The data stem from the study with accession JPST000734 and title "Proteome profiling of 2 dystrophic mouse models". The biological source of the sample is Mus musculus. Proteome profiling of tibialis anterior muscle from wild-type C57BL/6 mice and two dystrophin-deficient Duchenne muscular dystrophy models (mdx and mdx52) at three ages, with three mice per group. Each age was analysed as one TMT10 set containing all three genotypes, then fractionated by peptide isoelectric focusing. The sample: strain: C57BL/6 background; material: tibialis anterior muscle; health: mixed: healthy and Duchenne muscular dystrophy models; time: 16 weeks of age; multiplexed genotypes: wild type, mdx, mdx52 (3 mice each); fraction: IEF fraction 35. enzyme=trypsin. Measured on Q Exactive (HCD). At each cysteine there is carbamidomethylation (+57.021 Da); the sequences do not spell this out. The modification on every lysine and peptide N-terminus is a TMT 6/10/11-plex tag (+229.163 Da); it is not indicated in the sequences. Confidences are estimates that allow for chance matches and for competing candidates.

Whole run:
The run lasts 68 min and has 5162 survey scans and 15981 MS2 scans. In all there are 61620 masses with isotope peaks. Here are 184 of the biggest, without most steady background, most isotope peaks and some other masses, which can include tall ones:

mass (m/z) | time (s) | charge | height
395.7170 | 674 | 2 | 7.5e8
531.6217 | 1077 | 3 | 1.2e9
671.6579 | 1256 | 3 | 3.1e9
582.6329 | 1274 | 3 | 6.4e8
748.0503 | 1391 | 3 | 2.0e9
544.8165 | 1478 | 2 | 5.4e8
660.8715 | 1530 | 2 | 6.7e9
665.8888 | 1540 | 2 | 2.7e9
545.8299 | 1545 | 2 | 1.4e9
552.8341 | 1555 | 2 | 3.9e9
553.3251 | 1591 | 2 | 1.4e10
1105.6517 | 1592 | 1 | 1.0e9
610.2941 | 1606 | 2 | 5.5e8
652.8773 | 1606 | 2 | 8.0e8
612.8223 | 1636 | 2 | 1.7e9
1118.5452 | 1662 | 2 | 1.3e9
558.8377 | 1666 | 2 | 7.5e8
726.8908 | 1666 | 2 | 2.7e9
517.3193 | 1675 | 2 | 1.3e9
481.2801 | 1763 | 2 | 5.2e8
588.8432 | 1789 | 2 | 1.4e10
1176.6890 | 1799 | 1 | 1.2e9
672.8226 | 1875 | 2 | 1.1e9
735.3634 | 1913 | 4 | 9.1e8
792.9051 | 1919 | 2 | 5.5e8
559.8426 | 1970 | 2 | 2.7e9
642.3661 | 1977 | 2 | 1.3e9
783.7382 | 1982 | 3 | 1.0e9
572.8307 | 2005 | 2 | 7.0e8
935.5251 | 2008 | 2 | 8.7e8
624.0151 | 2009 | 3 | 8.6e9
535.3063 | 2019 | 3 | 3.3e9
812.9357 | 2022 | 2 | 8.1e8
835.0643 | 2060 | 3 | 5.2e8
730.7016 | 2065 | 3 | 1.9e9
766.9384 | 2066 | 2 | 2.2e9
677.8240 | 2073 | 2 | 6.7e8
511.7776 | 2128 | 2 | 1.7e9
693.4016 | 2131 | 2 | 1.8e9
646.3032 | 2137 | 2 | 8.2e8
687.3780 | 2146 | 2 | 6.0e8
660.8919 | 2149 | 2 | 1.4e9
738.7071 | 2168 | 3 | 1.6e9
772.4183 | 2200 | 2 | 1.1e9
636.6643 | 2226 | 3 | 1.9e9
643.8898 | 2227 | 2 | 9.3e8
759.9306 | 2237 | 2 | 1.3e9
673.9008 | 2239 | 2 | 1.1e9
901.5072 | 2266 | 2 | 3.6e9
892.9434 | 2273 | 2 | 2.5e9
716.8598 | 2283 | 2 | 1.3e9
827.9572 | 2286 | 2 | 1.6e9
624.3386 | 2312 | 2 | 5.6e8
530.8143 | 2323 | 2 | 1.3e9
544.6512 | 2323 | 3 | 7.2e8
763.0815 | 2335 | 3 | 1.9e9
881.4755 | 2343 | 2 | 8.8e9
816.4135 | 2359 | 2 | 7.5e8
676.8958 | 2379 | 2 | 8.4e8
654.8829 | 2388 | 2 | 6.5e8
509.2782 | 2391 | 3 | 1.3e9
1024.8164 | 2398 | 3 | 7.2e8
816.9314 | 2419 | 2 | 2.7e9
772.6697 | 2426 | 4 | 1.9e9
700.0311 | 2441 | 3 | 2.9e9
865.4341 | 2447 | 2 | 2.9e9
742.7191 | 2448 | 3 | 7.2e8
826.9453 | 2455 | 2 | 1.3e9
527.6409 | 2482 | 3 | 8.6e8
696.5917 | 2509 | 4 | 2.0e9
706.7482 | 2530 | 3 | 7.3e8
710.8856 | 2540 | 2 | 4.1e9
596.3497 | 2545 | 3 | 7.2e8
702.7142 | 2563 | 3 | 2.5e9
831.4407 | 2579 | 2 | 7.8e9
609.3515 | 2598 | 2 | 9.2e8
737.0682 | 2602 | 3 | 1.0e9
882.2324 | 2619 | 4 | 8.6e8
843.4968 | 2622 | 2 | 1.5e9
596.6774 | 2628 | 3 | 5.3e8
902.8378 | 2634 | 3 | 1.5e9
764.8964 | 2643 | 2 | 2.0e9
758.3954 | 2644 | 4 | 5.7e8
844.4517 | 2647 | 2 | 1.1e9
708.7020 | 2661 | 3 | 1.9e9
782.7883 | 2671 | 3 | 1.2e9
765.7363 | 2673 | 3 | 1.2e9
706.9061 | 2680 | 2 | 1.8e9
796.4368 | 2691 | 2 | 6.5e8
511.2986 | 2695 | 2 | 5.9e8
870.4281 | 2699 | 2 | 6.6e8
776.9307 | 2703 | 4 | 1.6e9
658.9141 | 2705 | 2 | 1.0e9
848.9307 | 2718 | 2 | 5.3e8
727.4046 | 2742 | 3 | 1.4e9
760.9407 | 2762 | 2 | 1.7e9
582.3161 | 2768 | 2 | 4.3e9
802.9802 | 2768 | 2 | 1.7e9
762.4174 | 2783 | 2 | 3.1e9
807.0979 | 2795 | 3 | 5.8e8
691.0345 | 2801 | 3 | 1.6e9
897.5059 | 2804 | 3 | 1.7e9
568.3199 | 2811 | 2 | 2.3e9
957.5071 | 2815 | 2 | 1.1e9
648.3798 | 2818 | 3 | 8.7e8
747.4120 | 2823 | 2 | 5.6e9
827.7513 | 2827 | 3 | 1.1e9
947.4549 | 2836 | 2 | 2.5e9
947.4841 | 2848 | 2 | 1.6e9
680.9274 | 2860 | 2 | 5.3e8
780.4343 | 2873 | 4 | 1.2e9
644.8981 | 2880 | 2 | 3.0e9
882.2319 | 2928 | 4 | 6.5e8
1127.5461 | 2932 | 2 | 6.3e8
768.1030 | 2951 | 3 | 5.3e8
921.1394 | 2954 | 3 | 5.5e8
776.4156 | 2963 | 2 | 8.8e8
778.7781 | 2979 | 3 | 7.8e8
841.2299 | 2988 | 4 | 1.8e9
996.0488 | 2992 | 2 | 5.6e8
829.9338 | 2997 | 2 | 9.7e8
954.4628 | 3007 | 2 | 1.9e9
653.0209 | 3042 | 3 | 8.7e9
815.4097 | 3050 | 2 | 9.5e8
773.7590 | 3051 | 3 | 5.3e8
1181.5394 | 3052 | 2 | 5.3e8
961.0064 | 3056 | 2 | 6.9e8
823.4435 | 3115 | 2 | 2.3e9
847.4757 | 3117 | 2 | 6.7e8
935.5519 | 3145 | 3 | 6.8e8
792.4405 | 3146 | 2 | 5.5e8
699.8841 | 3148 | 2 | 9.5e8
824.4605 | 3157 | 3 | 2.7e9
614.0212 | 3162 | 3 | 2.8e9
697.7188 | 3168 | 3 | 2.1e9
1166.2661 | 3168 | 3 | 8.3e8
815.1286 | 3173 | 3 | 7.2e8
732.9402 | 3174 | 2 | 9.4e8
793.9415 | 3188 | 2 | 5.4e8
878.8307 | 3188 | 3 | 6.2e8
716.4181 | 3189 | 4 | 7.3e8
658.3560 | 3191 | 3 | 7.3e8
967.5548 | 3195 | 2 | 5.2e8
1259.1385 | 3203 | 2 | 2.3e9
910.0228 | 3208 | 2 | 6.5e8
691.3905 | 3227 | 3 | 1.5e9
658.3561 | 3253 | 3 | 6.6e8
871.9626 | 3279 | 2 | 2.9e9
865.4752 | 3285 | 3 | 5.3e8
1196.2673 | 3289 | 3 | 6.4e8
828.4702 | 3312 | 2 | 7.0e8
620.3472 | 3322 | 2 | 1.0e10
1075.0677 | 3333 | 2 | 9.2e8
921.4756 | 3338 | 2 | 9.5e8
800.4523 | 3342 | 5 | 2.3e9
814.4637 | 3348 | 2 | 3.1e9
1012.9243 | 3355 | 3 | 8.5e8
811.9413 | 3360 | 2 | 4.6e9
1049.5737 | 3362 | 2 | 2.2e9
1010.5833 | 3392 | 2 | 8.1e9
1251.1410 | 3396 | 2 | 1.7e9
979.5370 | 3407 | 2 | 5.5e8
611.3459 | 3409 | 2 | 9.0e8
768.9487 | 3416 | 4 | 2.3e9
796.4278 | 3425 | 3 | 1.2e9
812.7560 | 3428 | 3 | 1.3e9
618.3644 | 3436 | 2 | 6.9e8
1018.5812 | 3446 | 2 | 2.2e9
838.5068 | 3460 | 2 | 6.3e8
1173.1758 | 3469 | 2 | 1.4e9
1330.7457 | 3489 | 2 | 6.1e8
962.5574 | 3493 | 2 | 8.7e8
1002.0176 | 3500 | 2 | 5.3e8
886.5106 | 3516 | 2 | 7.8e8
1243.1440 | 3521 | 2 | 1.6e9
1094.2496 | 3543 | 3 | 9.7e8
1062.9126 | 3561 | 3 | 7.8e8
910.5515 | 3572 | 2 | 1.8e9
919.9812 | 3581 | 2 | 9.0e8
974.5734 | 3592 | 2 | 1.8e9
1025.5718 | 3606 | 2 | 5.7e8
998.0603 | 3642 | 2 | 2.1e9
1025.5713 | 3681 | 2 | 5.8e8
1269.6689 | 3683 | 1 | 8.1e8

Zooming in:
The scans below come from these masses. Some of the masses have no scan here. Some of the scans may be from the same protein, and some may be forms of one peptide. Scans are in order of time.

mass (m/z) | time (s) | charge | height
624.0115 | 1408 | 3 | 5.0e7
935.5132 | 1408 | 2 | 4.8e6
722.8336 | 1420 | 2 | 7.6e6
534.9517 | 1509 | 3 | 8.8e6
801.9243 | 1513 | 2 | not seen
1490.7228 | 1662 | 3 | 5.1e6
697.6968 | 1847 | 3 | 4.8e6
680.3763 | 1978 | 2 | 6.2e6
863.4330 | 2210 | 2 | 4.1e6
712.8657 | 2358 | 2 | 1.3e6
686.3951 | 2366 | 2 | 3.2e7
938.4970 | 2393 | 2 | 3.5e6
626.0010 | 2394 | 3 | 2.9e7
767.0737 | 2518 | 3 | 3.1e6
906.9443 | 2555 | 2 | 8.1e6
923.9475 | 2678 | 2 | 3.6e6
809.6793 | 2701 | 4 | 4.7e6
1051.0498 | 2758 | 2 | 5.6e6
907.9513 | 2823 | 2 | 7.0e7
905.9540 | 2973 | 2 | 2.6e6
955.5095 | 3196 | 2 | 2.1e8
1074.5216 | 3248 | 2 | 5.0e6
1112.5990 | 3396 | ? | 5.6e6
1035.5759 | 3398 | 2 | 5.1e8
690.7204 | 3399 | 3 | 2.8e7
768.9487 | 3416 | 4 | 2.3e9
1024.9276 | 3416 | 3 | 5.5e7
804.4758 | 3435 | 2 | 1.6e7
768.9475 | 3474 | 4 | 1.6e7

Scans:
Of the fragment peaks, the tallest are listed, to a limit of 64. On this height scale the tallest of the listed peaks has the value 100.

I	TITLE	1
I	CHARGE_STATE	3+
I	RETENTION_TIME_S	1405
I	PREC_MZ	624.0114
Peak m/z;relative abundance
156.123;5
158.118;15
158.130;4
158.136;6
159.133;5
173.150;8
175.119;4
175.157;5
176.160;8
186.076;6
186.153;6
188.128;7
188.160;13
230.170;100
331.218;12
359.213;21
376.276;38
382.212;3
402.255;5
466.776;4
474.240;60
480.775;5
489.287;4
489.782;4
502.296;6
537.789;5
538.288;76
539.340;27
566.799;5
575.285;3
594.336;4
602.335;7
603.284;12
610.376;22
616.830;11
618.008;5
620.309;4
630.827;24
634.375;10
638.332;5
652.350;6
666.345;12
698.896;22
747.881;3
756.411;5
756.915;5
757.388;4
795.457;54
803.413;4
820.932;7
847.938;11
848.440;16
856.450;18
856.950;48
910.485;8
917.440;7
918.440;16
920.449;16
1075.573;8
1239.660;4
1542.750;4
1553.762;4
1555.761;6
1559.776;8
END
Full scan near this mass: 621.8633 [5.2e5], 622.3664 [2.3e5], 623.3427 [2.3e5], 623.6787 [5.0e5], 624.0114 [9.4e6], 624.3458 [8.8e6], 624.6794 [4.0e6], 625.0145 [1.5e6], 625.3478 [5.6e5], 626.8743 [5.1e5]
Ions assigned:
230.170	intact tag
331.218	a1
359.213	b1
376.276	y1
474.240	b2
480.775	b4++
538.288	b5++
539.340	y2
566.799	b6++
575.285	a3
602.335	internal-DEK
603.284	b3
610.376	y3
618.008	precursor-H2O+++
630.827	b7++
634.375	y7++
666.345	b8++
698.896	y8++
747.881	b9++
756.411	y9++
756.915	y9++ iso1
795.457	y5
910.485	y6
1075.573	b5
ID: EDEKDGQAYK (prob. 0.99)

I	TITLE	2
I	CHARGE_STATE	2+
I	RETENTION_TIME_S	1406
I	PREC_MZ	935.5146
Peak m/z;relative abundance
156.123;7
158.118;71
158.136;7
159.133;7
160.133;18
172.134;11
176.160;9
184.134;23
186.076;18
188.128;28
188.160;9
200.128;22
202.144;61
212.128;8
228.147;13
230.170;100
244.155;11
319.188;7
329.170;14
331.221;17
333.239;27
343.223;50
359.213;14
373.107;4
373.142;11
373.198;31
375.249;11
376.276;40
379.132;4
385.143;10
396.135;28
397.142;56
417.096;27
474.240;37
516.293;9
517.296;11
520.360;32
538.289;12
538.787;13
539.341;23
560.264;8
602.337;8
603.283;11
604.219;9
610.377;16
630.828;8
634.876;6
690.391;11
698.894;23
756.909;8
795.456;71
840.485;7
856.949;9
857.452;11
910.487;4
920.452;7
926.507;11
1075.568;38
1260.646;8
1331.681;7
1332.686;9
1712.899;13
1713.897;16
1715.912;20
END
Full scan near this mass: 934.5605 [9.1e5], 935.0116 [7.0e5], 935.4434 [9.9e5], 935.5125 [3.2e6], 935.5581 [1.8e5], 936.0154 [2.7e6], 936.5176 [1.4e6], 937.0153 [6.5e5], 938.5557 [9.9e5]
The same neutral mass as scan 1, in a different charge state and at about the same time. The peaks in common include scan 1's b5++, b7++, y1, y2, y3, y5, y6 and y8++.
Ions assigned:
230.170	intact tag
331.221	a1
359.213	b1
376.276	y1
474.240	b2
538.289	b5++
538.787	b5++ iso1
539.341	y2
602.337	internal-DEK
603.283	b3
610.377	y3
630.828	b7++
698.894	y8++
795.456	y5
910.487	y6
926.507	precursor-H2O++
1075.568	b5
1260.646	b7
1331.681	b8
1332.686	b8 iso1
ID: EDEKDGQAYK (prob. 0.99)

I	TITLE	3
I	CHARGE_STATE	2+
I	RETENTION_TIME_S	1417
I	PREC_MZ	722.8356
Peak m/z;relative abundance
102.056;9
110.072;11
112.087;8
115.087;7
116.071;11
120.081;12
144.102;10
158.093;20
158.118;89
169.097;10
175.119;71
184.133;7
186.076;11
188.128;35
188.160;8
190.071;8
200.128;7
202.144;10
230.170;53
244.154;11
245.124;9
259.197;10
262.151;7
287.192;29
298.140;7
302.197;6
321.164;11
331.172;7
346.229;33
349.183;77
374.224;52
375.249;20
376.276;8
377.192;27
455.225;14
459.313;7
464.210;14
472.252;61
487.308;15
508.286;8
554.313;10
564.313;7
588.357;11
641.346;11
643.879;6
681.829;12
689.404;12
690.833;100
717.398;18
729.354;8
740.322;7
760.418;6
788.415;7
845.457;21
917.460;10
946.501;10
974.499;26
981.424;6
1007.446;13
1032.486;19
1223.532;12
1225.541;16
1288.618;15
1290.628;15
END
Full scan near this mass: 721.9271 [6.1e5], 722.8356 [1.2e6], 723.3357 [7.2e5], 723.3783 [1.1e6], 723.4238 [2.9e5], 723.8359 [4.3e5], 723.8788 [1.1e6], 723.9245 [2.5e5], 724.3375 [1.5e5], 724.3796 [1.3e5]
Ions assigned:
102.056	immonium E
112.087	immonium R-NH3
120.081	immonium F
158.093	y1-NH3
175.119	y1
230.170	intact tag
245.124	y2-NH3
259.197	a1
262.151	y2
287.192	b1
331.172	y3-H2O
346.229	a2
349.183	y3
374.224	b2
464.210	y4
554.313	b4-CH4SO
641.346	b5-CH4SO
690.833	precursor-CH4SO++
740.322	y6
788.415	b6-CH4SO
917.460	b7-CH4SO
1007.446	y9-CH4SO
1032.486	b8-CH4SO
ID: GSPM(ox)SFEDSSR (prob. 0.99)
Likely co-fragmented peptide: GSLTEQEPAER (2+), giving y4 472.252, b3 487.308, b4 588.357, b5 717.398, y6 729.354, b6 845.457, b7 974.499

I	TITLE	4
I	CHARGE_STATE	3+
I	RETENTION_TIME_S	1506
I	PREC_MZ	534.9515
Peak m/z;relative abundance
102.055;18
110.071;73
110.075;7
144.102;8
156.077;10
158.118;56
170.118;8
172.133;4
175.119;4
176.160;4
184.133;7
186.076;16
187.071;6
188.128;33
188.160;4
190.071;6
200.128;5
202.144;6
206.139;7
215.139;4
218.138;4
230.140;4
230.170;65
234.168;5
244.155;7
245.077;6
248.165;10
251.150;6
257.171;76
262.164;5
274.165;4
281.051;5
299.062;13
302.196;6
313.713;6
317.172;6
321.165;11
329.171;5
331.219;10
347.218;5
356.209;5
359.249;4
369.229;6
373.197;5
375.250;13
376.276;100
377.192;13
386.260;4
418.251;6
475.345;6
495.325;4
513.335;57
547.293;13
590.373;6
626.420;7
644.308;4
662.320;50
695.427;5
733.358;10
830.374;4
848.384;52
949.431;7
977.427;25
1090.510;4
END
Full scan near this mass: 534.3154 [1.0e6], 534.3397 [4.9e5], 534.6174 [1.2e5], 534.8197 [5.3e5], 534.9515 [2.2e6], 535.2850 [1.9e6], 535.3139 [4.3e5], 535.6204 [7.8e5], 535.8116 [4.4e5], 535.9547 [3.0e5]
Ions assigned:
102.055	immonium E
110.071	immonium H
187.071	internal-DA
230.170	intact tag
245.077	internal-ED
251.150	internal-LH
257.171	y2++
313.713	y3++
331.219	b1
359.249	y1-NH3
369.229	y4-H2O++
376.276	y1
418.251	b2
495.325	y2-H2O
513.335	y2
547.293	b3
626.420	y3
644.308	b4-H2O
662.320	b4
733.358	b5
830.374	b6-H2O
848.384	b6
949.431	a7
977.427	b7
1090.510	b8
ID: TSEDADELHK (prob. 0.99)

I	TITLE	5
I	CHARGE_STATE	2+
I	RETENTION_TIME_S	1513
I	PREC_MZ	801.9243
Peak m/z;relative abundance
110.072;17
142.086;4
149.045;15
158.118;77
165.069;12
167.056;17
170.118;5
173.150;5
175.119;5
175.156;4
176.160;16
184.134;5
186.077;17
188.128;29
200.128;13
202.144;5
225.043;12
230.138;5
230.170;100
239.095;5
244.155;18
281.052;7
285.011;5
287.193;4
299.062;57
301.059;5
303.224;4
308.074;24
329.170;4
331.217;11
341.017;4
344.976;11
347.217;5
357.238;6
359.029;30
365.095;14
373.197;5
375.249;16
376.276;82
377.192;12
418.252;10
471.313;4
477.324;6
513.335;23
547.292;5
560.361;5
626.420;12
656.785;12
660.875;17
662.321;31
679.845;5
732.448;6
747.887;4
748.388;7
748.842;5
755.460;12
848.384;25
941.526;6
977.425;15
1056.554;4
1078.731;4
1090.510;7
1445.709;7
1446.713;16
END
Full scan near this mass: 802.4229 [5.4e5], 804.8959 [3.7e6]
The same neutral mass as scan 4, in a different charge state and at about the same time. Shared peaks include scan 4's b3, b4, b6, b7, b8, y1, y2 and y3.
Ions assigned:
110.072	immonium H
230.170	intact tag
303.224	a1
331.217	b1
376.276	y1
418.252	b2
513.335	y2
547.292	b3
626.420	y3
662.321	b4
755.460	y4
848.384	b6
941.526	y6
977.425	b7
1056.554	y7
1090.510	b8
ID: TSEDADELHK (prob. 0.99)

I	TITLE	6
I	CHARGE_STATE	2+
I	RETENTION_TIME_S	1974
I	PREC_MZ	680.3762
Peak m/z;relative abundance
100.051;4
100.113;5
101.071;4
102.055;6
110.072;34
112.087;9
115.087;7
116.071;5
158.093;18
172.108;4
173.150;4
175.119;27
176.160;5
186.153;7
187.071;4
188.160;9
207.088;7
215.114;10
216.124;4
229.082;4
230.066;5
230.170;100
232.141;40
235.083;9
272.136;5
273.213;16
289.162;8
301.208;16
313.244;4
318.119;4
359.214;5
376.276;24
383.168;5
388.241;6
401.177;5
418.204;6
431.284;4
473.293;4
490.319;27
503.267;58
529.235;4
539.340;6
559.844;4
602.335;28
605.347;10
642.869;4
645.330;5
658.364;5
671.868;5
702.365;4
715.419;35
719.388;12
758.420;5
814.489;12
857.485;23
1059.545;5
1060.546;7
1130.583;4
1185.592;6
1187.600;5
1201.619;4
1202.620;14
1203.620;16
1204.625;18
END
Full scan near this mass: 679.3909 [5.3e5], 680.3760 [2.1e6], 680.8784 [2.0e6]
Ions assigned:
101.071	immonium Q
102.055	immonium E
112.087	immonium R-NH3
158.093	y1-NH3
175.119	y1
187.071	internal-GE
215.114	y2-NH3
230.170	intact tag
232.141	y2
273.213	a1
301.208	b1
388.241	b2
401.177	y4-NH3
418.204	y4
503.267	b3
529.235	y5-NH3
602.335	b4
645.330	y6
671.868	precursor-NH3++
715.419	b5
758.420	y7
814.489	b6
857.485	y8
1059.545	y10
ID: ASDVLVQGEGR (prob. 0.99)

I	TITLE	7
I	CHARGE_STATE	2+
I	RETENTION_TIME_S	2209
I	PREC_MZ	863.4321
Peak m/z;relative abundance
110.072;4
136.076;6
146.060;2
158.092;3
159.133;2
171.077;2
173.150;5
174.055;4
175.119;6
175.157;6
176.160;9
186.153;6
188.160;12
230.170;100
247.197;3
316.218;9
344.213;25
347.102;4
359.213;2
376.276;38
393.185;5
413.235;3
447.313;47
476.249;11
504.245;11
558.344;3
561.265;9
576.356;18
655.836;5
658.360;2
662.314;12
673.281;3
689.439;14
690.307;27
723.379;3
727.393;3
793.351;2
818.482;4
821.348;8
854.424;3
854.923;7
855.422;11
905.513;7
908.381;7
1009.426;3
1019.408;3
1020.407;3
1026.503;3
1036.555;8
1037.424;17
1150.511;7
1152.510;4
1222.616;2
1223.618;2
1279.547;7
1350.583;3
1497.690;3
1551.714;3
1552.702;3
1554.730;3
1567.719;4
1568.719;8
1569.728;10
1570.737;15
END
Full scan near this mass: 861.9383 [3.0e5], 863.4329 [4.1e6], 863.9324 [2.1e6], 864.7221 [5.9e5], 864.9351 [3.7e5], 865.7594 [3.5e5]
Ions assigned:
230.170	intact tag
316.218	a1
344.213	b1
347.102	internal-CGE
376.276	y1
447.313	y2
476.249	a2
504.245	b2
558.344	y3-H2O
561.265	b3
576.356	y3
662.314	a4
673.281	b4-NH3
689.439	y4
690.307	b4
793.351	a5
818.482	y5
821.348	b5
854.424	precursor-H2O++
854.923	precursor-NH3++
855.422	precursor-NH3++ iso1
905.513	y6
908.381	b6
1009.426	a7
1019.408	b7-H2O
1020.407	b7-H2O iso1
1036.555	y7
1037.424	b7
1150.511	b8
1222.616	y9
1223.618	y9 iso1
1279.547	b9
1350.583	b10
ID: NCGEMSEIEAK (prob. 0.99)

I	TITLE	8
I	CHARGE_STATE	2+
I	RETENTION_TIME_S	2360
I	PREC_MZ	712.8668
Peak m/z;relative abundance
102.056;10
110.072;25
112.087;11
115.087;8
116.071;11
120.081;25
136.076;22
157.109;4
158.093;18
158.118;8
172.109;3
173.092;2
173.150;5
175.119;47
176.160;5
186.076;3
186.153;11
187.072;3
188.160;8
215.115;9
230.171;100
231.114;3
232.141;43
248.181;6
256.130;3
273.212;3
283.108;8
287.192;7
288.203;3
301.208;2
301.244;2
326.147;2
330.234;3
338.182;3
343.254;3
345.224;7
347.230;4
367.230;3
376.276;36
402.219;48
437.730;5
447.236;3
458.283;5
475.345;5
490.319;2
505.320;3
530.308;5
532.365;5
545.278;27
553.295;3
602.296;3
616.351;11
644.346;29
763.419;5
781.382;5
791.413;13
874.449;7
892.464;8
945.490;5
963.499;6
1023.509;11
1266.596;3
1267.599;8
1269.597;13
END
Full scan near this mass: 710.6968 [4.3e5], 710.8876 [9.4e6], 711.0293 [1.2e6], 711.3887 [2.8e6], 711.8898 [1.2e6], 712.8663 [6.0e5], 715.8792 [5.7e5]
Ions assigned:
102.056	immonium E
112.087	immonium R-NH3
120.081	immonium F
157.109	y1-H2O
158.093	y1-NH3
173.092	internal-TA
175.119	y1
187.072	internal-EG
215.115	y2-NH3
230.171	intact tag
232.141	y2
287.192	b1
402.219	b2
545.278	b3
616.351	a4
644.346	b4
763.419	a5
781.382	y7
791.413	b5
874.449	b6-H2O
892.464	b6
945.490	b7-H2O
963.499	b7
1023.509	y9
ID: GDE(me)VFTATEGR (prob. 0.90)

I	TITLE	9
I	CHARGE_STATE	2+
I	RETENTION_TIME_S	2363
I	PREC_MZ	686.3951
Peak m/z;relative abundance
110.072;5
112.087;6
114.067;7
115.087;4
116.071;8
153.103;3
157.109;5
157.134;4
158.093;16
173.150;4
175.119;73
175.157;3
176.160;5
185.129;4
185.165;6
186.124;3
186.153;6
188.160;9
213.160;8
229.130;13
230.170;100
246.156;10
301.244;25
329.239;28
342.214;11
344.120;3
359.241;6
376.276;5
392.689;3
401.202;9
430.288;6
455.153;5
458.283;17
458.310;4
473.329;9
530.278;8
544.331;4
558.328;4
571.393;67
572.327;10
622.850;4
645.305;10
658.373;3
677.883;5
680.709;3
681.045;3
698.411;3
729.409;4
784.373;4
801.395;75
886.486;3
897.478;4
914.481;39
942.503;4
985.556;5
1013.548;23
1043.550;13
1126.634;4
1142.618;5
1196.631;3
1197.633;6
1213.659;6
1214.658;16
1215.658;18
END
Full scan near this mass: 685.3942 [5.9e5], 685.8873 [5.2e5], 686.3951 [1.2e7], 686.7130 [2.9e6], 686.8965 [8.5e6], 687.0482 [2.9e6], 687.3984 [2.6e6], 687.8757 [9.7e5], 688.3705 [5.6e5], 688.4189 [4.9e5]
Ions assigned:
112.087	immonium R-NH3
157.109	y1-H2O
157.134	internal-IA-CO
158.093	y1-NH3
175.119	y1
185.129	internal-IA
185.165	internal-LV-CO
213.160	internal-LV
229.130	y2-NH3
230.170	intact tag
246.156	y2
301.244	a1
329.239	b1
342.214	y3-NH3
344.120	internal-NND
359.241	y3
430.288	a2
458.283	b2
458.310	y4
544.331	a3
571.393	y5
572.327	b3
677.883	precursor-NH3++
784.373	b5-NH3
801.395	b5
886.486	a6
897.478	y8-NH3
914.481	b6
985.556	a7
1013.548	b7
1043.550	y9
1126.634	b8
ID: VENNDLVIAR (prob. 0.99)

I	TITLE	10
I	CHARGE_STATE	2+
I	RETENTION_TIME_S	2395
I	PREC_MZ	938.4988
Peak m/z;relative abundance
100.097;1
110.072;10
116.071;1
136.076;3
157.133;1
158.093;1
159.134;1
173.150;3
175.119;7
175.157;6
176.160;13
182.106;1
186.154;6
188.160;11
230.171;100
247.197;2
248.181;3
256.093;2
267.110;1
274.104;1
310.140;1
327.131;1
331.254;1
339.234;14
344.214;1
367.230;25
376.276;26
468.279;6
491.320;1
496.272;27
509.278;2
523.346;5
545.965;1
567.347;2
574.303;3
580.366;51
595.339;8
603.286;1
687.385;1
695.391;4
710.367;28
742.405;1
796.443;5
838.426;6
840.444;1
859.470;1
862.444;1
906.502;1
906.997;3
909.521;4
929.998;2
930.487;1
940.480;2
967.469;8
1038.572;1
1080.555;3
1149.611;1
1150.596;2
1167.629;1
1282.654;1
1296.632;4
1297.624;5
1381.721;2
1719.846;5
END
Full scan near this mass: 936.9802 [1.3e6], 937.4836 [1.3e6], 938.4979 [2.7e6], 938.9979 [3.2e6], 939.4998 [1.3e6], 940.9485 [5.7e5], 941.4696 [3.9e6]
Ions assigned:
110.072	immonium H
230.171	intact tag
256.093	internal-TDG-H2O
274.104	internal-TDG
339.234	a1
367.230	b1
376.276	y1
468.279	a2
496.272	b2
523.346	y2
567.347	a3
580.366	y3
595.339	b3
695.391	y4
710.367	b4
796.443	y5
838.426	b5
909.521	y6
967.469	b6
1038.572	y7
1080.555	b7
1149.611	y8-NH3
1296.632	b9
ID: HEVDQELTDGFK (prob. 0.99)

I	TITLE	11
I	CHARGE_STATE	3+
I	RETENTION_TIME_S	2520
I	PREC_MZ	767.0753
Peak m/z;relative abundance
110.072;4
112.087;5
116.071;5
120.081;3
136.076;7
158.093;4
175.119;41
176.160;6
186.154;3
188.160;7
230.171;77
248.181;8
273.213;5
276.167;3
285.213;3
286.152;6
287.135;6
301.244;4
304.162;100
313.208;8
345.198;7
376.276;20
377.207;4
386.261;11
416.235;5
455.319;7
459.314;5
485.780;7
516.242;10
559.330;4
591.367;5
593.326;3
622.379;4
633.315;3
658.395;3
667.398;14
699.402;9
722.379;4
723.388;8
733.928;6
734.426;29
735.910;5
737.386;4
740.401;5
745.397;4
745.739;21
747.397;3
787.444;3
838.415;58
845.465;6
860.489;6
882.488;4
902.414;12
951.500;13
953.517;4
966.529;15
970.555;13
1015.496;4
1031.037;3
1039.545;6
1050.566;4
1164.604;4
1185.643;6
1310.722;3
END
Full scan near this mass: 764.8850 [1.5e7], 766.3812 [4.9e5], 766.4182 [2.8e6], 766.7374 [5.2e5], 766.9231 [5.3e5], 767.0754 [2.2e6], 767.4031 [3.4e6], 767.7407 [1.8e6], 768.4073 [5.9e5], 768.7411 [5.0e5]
Ions assigned:
112.087	immonium R-NH3
158.093	y1-NH3
175.119	y1
230.171	intact tag
286.152	y2-H2O
287.135	y2-NH3
304.162	y2
377.207	b1
485.780	y6++
516.242	y4
593.326	y8++
667.398	internal-PKPD
699.402	y10++
723.388	b5-CH4SO
745.739	precursor-CH4SO+++
838.415	b6-CH4SO
902.414	b6
951.500	b7-CH4SO
970.555	y6
1015.496	b7
1050.566	b8-CH4SO
1164.604	b9-CH4SO
1185.643	y8
ID: M(ox)LD(-h2o)AEDIVNTPKPDER (prob. 0.40); or M(ox)LDAED(-h2o)IVNTPKPDER (prob. 0.40); or M(ox)LDAE(-h2o)DIVNTPKPDER (prob. 0.05)

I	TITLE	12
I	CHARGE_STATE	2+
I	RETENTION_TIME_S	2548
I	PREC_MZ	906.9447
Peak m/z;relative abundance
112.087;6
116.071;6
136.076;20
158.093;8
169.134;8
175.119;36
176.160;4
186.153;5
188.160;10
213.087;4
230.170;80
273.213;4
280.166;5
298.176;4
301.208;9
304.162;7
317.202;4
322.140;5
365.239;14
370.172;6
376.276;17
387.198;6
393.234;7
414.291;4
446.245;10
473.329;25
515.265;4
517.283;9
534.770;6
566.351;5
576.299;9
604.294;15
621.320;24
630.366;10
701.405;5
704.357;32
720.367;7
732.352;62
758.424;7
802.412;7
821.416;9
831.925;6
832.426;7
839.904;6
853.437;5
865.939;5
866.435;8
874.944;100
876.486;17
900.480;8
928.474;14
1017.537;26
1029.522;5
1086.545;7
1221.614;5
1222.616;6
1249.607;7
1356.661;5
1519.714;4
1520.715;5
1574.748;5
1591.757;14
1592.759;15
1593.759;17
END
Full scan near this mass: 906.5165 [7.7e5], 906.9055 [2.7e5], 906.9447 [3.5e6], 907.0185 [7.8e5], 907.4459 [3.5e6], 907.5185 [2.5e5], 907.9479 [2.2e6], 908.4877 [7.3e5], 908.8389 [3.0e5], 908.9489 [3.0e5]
Ions assigned:
112.087	immonium R-NH3
136.076	immonium Y
158.093	y1-NH3
175.119	y1
230.170	intact tag
280.166	internal-PVT-H2O
298.176	internal-PVT
304.162	y2
322.140	internal-TGY
365.239	a1
387.198	y3-CH4SO
393.234	b1
576.299	a4
604.294	b4
704.357	a5
720.367	y6-CH4SO
732.352	b5
821.416	y7-CH4SO
874.944	precursor-CH4SO++
900.480	a7
928.474	b7
1017.537	y9-CH4SO
1029.522	b8
1086.545	b9
1221.614	a10
1222.616	a10 iso1
1249.607	b10
1356.661	y13-CH4SO
ID: YD(-h2o)GGQPVTGYLM(ox)ER (prob. 0.85); or something else (prob. 0.15)

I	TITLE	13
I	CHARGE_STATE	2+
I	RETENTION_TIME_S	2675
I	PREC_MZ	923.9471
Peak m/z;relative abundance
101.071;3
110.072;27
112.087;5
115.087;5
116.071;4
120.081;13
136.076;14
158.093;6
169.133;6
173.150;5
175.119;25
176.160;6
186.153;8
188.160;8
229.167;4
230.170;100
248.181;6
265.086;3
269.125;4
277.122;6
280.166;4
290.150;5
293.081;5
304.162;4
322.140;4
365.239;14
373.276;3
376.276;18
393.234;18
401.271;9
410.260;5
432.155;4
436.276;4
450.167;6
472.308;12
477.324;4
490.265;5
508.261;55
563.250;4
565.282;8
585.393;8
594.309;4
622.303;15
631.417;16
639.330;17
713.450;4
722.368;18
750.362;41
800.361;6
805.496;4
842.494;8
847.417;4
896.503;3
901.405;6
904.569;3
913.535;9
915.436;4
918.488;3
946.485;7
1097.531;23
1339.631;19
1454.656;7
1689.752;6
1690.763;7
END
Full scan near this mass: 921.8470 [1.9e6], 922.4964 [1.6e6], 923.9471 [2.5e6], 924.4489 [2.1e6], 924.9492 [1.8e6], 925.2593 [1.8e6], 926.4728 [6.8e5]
Against scan 12, this peptide measures about 34.00 Da heavier. The peaks in common include scan 12's b1, y1 and y2.
Ions assigned:
101.071	immonium Q
112.087	immonium R-NH3
136.076	immonium Y
158.093	y1-NH3
175.119	y1
230.170	intact tag
265.086	internal-M(diox)E-CO
277.122	internal-LM(diox)
293.081	internal-M(diox)E
304.162	y2
322.140	internal-TGY
365.239	a1
393.234	b1
450.167	y3-NH3
508.261	b2
563.250	y4-NH3
565.282	b3
594.309	a4
622.303	b4
722.368	a5
750.362	b5
800.361	y6
847.417	b6
901.405	y7
915.436	precursor-NH3++
918.488	a7
946.485	b7
1097.531	y9
1339.631	y12
1454.656	y13
ID: YDGGQPVTGYLM(diox)ER (prob. 0.90)

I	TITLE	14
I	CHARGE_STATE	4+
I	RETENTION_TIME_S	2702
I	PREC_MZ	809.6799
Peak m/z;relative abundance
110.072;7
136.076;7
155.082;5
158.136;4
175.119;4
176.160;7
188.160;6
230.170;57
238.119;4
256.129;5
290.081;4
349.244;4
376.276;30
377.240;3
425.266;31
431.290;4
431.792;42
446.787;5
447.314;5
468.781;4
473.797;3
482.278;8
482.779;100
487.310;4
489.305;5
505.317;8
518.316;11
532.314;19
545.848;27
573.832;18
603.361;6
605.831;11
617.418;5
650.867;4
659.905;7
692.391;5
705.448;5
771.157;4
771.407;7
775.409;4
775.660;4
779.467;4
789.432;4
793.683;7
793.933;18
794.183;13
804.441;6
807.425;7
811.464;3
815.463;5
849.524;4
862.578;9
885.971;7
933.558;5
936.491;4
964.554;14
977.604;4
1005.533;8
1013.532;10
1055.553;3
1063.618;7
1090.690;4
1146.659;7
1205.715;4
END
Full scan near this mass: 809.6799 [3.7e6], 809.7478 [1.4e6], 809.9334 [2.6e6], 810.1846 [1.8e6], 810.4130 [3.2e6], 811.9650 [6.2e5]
Ions assigned:
136.076	immonium Y
155.082	internal-PG
230.170	intact tag
238.119	internal-PGT-H2O
256.129	internal-PGT
290.081	internal-CE
349.244	a1
376.276	y1
377.240	b1
425.266	b3++
431.792	y3++
482.779	b4++
487.310	y2-H2O
489.305	y4++
505.317	y2
532.314	b5++
545.848	y5++
603.361	y6++
605.831	b6++
659.905	y7++
793.683	precursor-CH4SO++++
793.933	precursor-CH4SO++++ iso1
794.183	precursor-CH4SO++++ iso2
804.441	y9++
849.524	b3
862.578	y3
885.971	y10++
936.491	y11++
964.554	b4
977.604	y4
1013.532	y13++
1063.618	b5
1090.690	y5
1146.659	b6-CH4SO
1205.715	y6
ID: FKDDVM(ox)PGTYCEIDLDKEK (prob. 0.99)

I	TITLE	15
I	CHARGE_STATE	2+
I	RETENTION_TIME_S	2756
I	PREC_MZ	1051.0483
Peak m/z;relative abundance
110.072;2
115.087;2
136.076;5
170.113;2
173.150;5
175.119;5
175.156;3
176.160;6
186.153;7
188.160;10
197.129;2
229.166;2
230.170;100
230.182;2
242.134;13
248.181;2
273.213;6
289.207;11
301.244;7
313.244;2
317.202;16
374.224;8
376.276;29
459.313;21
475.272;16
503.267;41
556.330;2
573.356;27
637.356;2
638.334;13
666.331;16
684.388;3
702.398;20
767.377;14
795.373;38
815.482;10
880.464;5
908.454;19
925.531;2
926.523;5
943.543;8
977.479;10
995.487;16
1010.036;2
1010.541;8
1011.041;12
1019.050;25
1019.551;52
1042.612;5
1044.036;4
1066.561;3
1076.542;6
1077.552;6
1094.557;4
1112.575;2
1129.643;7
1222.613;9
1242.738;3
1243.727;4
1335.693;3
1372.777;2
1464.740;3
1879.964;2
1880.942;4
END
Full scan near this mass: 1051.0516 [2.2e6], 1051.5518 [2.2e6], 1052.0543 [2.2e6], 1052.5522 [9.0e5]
Ions assigned:
136.076	immonium Y
230.170	intact tag
289.207	a1
317.202	b1
374.224	b2
376.276	y1
459.313	y2-CH4SO
475.272	a3
503.267	b3
573.356	y3-CH4SO
637.356	y3
638.334	a4
666.331	b4
702.398	y4-CH4SO
767.377	a5
795.373	b5
815.482	y5-CH4SO
880.464	a6
908.454	b6
943.543	y6-CH4SO
977.479	b7-H2O
995.487	b7
1019.050	precursor-CH4SO++
1019.551	precursor-CH4SO++ iso1
1042.612	y7-CH4SO
1066.561	a8
1076.542	b8-H2O
1077.552	b8-H2O iso1
1094.557	b8
1129.643	y8-CH4SO
1222.613	b9
1335.693	b10
1464.740	b11
ID: SGEYELSVQIENM(ox)K (prob. 0.99)

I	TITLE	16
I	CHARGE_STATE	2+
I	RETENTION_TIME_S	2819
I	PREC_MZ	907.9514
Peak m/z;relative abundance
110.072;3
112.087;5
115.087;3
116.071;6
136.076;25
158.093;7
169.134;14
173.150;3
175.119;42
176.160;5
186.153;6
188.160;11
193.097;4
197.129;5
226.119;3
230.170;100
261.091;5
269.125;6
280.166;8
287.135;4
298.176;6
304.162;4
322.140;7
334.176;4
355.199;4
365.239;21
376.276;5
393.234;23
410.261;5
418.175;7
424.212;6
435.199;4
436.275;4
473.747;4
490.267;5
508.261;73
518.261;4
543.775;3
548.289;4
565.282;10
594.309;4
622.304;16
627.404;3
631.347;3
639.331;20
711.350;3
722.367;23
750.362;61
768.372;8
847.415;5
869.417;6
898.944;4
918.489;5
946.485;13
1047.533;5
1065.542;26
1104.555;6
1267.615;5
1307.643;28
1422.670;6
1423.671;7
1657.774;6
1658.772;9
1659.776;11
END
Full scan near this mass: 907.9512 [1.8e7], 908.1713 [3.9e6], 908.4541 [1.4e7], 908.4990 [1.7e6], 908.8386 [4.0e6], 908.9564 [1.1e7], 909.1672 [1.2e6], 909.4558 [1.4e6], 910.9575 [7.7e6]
Compared with scan 13, the neutral mass is about 31.99 Da lighter. Recurring here: that scan's b2, b3, b4, b5, b6, b7, y1 and y2. Shifted by that mass: scan 13's y6 to 768.372, y7 to 869.417, y9 to 1065.542, y12 to 1307.643, y13 to 1422.670.
Ions assigned:
112.087	immonium R-NH3
136.076	immonium Y
158.093	y1-NH3
169.134	internal-PV-CO
175.119	y1
197.129	internal-PV
226.119	internal-QP
230.170	intact tag
261.091	internal-ME
280.166	internal-PVT-H2O
287.135	y2-NH3
298.176	internal-PVT
304.162	y2
322.140	internal-TGY
334.176	internal-GYL
355.199	internal-PVTG
365.239	a1
393.234	b1
418.175	y3-NH3
435.199	y3
508.261	b2
518.261	internal-PVTGY
548.289	y4
565.282	b3
594.309	a4
622.304	b4
631.347	internal-PVTGYL
711.350	y5
722.367	a5
750.362	b5
768.372	y6
847.415	b6
869.417	y7
898.944	precursor-H2O++
918.489	a7
946.485	b7
1047.533	b8
1065.542	y9
1104.555	b9
1267.615	b10
1307.643	y12
1422.670	y13
1423.671	y13 iso1
ID: YDGGQPVTGYLMER (prob. 0.99)

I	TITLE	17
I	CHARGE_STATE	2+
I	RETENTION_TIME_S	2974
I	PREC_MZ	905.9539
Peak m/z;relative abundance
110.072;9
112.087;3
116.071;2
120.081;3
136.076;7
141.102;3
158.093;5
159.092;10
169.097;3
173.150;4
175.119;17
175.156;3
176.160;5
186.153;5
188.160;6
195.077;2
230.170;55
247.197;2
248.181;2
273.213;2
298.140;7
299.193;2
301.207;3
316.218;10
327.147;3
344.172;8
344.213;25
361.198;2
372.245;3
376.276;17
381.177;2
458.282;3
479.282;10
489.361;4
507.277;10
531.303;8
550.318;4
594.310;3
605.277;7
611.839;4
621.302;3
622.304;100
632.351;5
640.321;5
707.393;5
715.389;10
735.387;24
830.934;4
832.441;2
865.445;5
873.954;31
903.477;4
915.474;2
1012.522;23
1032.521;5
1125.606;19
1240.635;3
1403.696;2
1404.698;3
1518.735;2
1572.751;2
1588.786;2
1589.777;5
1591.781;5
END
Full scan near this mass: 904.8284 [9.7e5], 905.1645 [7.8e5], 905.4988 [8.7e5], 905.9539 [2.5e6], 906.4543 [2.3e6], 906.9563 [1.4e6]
Ions assigned:
112.087	immonium R-NH3
136.076	immonium Y
141.102	internal-PA-CO
158.093	y1-NH3
159.092	immonium W
169.097	internal-PA
175.119	y1
230.170	intact tag
298.140	internal-PAE
316.218	a1
344.172	y2-NH3
344.213	b1
361.198	y2
479.282	a2
507.277	b2
531.303	y4
594.310	a3
605.277	b3-NH3
622.304	b3
632.351	y5
707.393	a4
715.389	y6-CH4SO
735.387	b4
832.441	b5
873.954	precursor-CH4SO++
903.477	b6
915.474	y8-CH4SO
1012.522	y9-CH4SO
1032.521	b7
1125.606	y10-CH4SO
1240.635	y11-CH4SO
1403.696	y12-CH4SO
1404.698	y12-CH4SO iso1
ID: NYDIPAEM(ox)TGLWR (prob. 0.99)

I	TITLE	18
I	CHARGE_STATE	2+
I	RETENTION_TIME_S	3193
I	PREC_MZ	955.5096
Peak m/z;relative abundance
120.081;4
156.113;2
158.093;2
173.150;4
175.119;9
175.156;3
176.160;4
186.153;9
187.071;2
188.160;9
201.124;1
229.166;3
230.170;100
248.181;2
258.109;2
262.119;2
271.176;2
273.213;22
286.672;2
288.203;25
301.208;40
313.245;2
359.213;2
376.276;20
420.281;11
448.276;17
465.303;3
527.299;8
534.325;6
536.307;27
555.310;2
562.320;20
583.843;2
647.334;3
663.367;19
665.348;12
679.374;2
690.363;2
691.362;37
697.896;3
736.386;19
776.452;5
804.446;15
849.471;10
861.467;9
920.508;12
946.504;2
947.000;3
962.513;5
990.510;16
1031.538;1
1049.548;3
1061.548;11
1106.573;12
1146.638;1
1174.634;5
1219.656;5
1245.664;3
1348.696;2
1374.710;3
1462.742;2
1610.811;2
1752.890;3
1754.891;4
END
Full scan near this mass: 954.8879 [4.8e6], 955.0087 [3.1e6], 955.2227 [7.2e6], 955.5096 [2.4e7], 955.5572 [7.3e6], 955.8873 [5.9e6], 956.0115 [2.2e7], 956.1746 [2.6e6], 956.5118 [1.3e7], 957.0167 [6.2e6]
Ions assigned:
120.081	immonium F
187.071	internal-GE
230.170	intact tag
258.109	internal-GEA
262.119	internal-FN
273.213	a1
301.208	b1
376.276	y1
420.281	a2
448.276	b2
534.325	a3
536.307	y2
562.320	b3
647.334	y3-H2O
663.367	a4
665.348	y3
691.362	b4
736.386	y4
776.452	a5
804.446	b5
849.471	y5
861.467	b6
920.508	y6
946.504	precursor-H2O++
947.000	precursor-NH3++
962.513	a7
990.510	b7
1031.538	y7-H2O
1049.548	y7
1061.548	b8
1106.573	y8
1146.638	a9
1174.634	b9
1219.656	y9
1245.664	b10
1348.696	y10
1374.710	b11
1462.742	y11
ID: AFNELGEALAECK (prob. 0.99)

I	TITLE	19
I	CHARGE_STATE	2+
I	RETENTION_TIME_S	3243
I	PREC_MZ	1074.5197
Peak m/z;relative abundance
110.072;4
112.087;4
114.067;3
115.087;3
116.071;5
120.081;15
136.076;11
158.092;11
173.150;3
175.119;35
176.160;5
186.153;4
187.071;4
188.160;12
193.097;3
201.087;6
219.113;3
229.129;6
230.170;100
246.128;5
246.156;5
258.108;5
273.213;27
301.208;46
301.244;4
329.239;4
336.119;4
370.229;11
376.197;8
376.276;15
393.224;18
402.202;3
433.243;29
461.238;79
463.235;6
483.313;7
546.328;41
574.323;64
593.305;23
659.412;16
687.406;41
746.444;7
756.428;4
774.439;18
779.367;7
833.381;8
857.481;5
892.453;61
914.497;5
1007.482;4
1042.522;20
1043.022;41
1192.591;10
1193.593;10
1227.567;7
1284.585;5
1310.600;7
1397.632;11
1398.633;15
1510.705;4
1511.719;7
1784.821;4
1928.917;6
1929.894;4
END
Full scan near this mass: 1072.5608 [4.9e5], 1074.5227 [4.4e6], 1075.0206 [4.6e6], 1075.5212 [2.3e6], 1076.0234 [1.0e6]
Ions assigned:
112.087	immonium R-NH3
120.081	immonium F
136.076	immonium Y
158.092	y1-NH3
175.119	y1
187.071	internal-GE
201.087	internal-EA
219.113	internal-FA
229.129	y2-NH3
230.170	intact tag
246.156	y2
258.108	internal-GEA
273.213	a1
301.208	b1
336.119	internal-GYD
376.197	y3-NH3
393.224	y3
433.243	a2
461.238	b2
546.328	a3
574.323	b3
593.305	y5
659.412	a4
687.406	b4
746.444	a5
756.428	b5-H2O
774.439	b5
779.367	y7
857.481	b6-CH4SO
892.453	y8
914.497	b7-CH4SO
1007.482	y9
1042.522	precursor-CH4SO++
1043.022	precursor-CH4SO++ iso1
1192.591	b9-CH4SO
1193.593	b9-CH4SO iso1
1227.567	y11
1310.600	y12-CH4SO
1397.632	y13-CH4SO
1398.633	y13-CH4SO iso1
ID: ACLISM(ox)GYDLGEAEFAR (prob. 0.99)

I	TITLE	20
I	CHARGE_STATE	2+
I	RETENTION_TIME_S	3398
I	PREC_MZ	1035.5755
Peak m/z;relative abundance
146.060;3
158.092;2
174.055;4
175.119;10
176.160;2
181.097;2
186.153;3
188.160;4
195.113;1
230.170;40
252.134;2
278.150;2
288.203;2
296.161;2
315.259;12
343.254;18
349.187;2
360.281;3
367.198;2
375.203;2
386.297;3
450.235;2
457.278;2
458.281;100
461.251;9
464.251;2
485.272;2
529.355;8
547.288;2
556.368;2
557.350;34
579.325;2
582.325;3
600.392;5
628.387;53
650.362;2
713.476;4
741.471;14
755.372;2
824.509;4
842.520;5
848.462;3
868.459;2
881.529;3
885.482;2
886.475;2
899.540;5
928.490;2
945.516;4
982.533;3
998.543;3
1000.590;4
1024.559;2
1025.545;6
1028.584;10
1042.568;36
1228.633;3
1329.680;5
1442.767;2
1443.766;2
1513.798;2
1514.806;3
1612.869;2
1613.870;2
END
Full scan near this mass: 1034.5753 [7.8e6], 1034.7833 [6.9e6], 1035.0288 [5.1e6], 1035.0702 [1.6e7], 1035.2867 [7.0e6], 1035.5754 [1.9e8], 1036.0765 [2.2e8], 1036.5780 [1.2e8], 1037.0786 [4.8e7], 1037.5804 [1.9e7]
Ions assigned:
158.092	y1-NH3
175.119	y1
195.113	internal-PP
230.170	intact tag
278.150	internal-PPT-H2O
288.203	y2
296.161	internal-PPT
315.259	a1
343.254	b1
367.198	internal-PPTA
458.281	b2
461.251	y3-NH3
464.251	y8-H2O++
529.355	a3
557.350	b3
579.325	y4
600.392	a4
628.387	b4
650.362	y5
713.476	a5
741.471	b5
824.509	b6-H2O
842.520	b6
848.462	y7
881.529	b7-H2O
899.540	b7
928.490	y8-NH3
945.516	y8
1000.590	a8
1024.559	y9-H2O
1025.545	y9-NH3
1028.584	b8
1042.568	y9
1228.633	y11
1329.680	y12
1442.767	y13
1443.766	y13 iso1
1513.798	y14
1514.806	y14 iso1
1612.869	y15
1613.870	y15 iso1
ID: LDVAITGEPPPTATW(kyn)LR (prob. 0.90)

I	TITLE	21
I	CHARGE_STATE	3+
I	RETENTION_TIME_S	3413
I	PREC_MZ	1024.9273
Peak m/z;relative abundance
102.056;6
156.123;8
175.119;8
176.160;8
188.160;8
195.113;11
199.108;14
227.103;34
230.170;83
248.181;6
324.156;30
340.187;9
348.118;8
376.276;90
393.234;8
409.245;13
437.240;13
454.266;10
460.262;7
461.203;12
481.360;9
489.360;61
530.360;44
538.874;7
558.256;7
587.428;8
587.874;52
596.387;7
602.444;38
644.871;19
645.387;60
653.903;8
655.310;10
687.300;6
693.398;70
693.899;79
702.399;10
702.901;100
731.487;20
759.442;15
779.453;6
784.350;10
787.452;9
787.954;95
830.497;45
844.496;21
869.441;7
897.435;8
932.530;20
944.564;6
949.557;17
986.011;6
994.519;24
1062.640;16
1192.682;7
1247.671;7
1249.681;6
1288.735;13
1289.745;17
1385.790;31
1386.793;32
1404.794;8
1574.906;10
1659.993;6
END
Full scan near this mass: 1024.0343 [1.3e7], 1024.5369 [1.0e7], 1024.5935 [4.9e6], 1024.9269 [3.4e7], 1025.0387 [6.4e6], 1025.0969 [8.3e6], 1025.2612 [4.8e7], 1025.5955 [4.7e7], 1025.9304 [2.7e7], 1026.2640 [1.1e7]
Ions assigned:
102.056	immonium E
195.113	internal-PP
199.108	internal-PE-CO
227.103	internal-PE
230.170	intact tag
324.156	internal-PPE
340.187	internal-PEI
348.118	internal-W(diox)E
376.276	y1
437.240	internal-IPPE
461.203	internal-EIW(diox)
489.360	y2
530.360	b3++
558.256	internal-PEIW(diox)
587.428	b1
587.874	b4++
602.444	y3
644.871	y8++
645.387	b5++
655.310	internal-PPEIW(diox)
687.300	internal-PEIW(diox)E
693.398	y9++
693.899	b6-H2O++
702.901	b6++
731.487	y4
759.442	b7++
784.350	internal-PPEIW(diox)E
787.954	b8++
844.496	b9++
932.530	y5-NH3
949.557	y5
1062.640	y6
1288.735	y8
1289.745	y8 iso1
1385.790	y9
1386.793	b6-H2O
1404.794	b6
1574.906	b8
ID: KKDDDDLGIPPEIW(diox)ELLK (prob. 0.90)

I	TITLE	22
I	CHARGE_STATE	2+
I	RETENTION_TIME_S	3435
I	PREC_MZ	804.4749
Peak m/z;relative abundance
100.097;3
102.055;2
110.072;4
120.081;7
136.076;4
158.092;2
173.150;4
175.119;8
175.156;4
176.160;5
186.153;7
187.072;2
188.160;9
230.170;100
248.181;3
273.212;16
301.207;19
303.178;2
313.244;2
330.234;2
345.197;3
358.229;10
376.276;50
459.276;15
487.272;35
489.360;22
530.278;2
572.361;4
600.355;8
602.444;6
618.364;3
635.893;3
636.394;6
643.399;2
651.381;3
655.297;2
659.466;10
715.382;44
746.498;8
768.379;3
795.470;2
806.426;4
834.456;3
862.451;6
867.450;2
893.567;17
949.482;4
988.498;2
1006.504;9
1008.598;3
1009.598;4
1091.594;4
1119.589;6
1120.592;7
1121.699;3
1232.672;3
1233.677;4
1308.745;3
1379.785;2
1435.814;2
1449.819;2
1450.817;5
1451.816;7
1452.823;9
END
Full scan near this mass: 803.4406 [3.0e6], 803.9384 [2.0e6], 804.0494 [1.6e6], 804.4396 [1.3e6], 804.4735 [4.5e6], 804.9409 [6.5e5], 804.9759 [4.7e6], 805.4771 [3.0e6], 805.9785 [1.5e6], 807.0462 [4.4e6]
Ions assigned:
102.055	immonium E
120.081	immonium F
187.072	internal-GE
230.170	intact tag
273.212	a1
301.207	b1
330.234	a2
358.229	b2
376.276	y1
459.276	a3
487.272	b3
489.360	y2
572.361	a4
600.355	b4
602.444	y3
659.466	y4
715.382	b5
746.498	y5
795.470	precursor-H2O++
834.456	a6
862.451	b6
893.567	y6
949.482	b7
988.498	b8-H2O
1006.504	b8
1008.598	y7
1009.598	y7 iso1
1091.594	a9
1119.589	b9
1120.592	b9 iso1
1232.672	b10
1233.677	b10 iso1
ID: AGELDFSGLLK (prob. 0.99)

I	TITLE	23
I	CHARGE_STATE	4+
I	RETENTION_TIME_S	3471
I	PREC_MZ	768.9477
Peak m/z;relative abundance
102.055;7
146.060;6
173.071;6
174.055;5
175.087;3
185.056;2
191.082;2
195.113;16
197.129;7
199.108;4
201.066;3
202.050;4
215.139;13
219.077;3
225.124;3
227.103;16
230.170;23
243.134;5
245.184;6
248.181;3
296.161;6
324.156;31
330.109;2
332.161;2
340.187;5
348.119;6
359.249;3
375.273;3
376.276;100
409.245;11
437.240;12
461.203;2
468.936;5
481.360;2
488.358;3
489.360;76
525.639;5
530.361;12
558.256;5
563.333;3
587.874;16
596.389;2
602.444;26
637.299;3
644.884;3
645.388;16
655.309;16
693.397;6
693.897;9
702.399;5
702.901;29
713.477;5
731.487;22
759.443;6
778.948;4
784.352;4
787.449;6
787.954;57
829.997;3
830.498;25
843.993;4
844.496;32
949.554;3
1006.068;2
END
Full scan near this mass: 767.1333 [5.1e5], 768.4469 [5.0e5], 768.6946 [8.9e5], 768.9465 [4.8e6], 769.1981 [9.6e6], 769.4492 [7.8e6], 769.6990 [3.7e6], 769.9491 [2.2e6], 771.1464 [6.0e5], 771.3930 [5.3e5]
Same neutral mass as scan 21, at another charge. Recurring here: that scan's b8++, b9++, y1, y2, y3, y4, y5 and y9++.
Ions assigned:
102.055	immonium E
195.113	internal-PP
199.108	internal-PE-CO
215.139	internal-EI-CO
225.124	internal-EI-H2O
227.103	internal-PE
230.170	intact tag
243.134	internal-EI
245.184	y2++
324.156	internal-PPE
330.109	internal-W(diox)E-H2O
332.161	internal-IW(diox)
340.187	internal-PEI
348.119	internal-W(diox)E
359.249	y1-NH3
376.276	y1
437.240	internal-IPPE
461.203	internal-EIW(diox)
468.936	b6+++
489.360	y2
525.639	b8+++
530.361	b3++
558.256	internal-PEIW(diox)
563.333	b9+++
587.874	b4++
602.444	y3
645.388	b5++
655.309	internal-PPEIW(diox)
693.397	y9++
693.897	b6-H2O++
702.901	b6++
713.477	y4-H2O
731.487	y4
759.443	b7++
778.948	b8-H2O++
784.352	internal-PPEIW(diox)E
787.954	b8++
844.496	b9++
949.554	y5
1006.068	b12++
ID: KKDDDDLGIPPEIW(diox)ELLK (prob. 0.90)

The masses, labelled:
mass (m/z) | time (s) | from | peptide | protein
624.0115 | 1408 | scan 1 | EDEKDGQAYK | Pals2
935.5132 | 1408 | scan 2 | EDEKDGQAYK | Pals2
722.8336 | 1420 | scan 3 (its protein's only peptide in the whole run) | GSPM(ox)SFEDSSR | Ube3c (rests on one peptide)
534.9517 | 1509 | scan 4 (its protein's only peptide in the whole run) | TSEDADELHK | Nup50 (rests on one peptide)
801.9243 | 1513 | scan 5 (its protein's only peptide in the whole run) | TSEDADELHK | Nup50 (rests on one peptide)
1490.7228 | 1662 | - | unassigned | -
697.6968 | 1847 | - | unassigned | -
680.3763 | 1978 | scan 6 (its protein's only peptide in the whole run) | ASDVLVQGEGR | Mast4 (rests on one peptide)
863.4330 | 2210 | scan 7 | NCGEMSEIEAK | Tln2
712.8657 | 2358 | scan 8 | GDE(me)VFTATEGR | Mybpc2
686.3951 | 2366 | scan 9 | VENNDLVIAR | Pals2
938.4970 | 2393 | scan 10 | HEVDQELTDGFK | Tor1aip1
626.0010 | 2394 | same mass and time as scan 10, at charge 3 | HEVDQELTDGFK | Tor1aip1
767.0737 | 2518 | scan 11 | M(ox)LD(-h2o)AEDIVNTPKPDER (site uncertain) | Actn2
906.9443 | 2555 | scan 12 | YD(-h2o)GGQPVTGYLM(ox)ER | Mybpc2
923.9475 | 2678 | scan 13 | YDGGQPVTGYLM(diox)ER | Mybpc2
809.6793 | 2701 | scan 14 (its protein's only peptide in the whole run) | FKDDVM(ox)PGTYCEIDLDKEK | Tm9sf3 (rests on one peptide)
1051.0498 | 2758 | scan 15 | SGEYELSVQIENM(ox)K | Mybpc2
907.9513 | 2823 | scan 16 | YDGGQPVTGYLMER | Mybpc2
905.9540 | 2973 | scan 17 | NYDIPAEM(ox)TGLWR | Clic5
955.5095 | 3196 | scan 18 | AFNELGEALAECK | Mybpc2
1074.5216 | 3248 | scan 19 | ACLISM(ox)GYDLGEAEFAR | Actn2
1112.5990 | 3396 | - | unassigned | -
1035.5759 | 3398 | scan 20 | LDVAITGEPPPTATW(kyn)LR | Mybpc2
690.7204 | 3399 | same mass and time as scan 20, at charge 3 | LDVAITGEPPPTATW(kyn)LR | Mybpc2
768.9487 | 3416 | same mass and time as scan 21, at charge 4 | KKDDDDLGIPPEIW(diox)ELLK | Mybpc2
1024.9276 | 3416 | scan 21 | KKDDDDLGIPPEIW(diox)ELLK | Mybpc2
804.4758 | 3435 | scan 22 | AGELDFSGLLK | Mybpc2
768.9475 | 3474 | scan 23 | KKDDDDLGIPPEIW(diox)ELLK | Mybpc2

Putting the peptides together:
- Scans 1, 2 and 9: 2 peptides of Protein PALS2 (Pals2, Q9JLB0). These scans cover residues 146-155 and 392-401 of its 553 residues.
- Scans 8, 12, 13, 15, 16, 18, 20, 21, 22 and 23: 7 peptides of Myosin-binding protein C, fast-type (Mybpc2, Q5XKE0). These scans cover residues 175-185, 197-214, 559-586, 659-672, 902-915 and 1117-1129 of its 1136 residues.
- Scans 11 and 19: 2 peptides of Alpha-actinin-2 (Actn2, Q9JI91). These scans cover residues 228-243 and 780-796 of its 894 residues.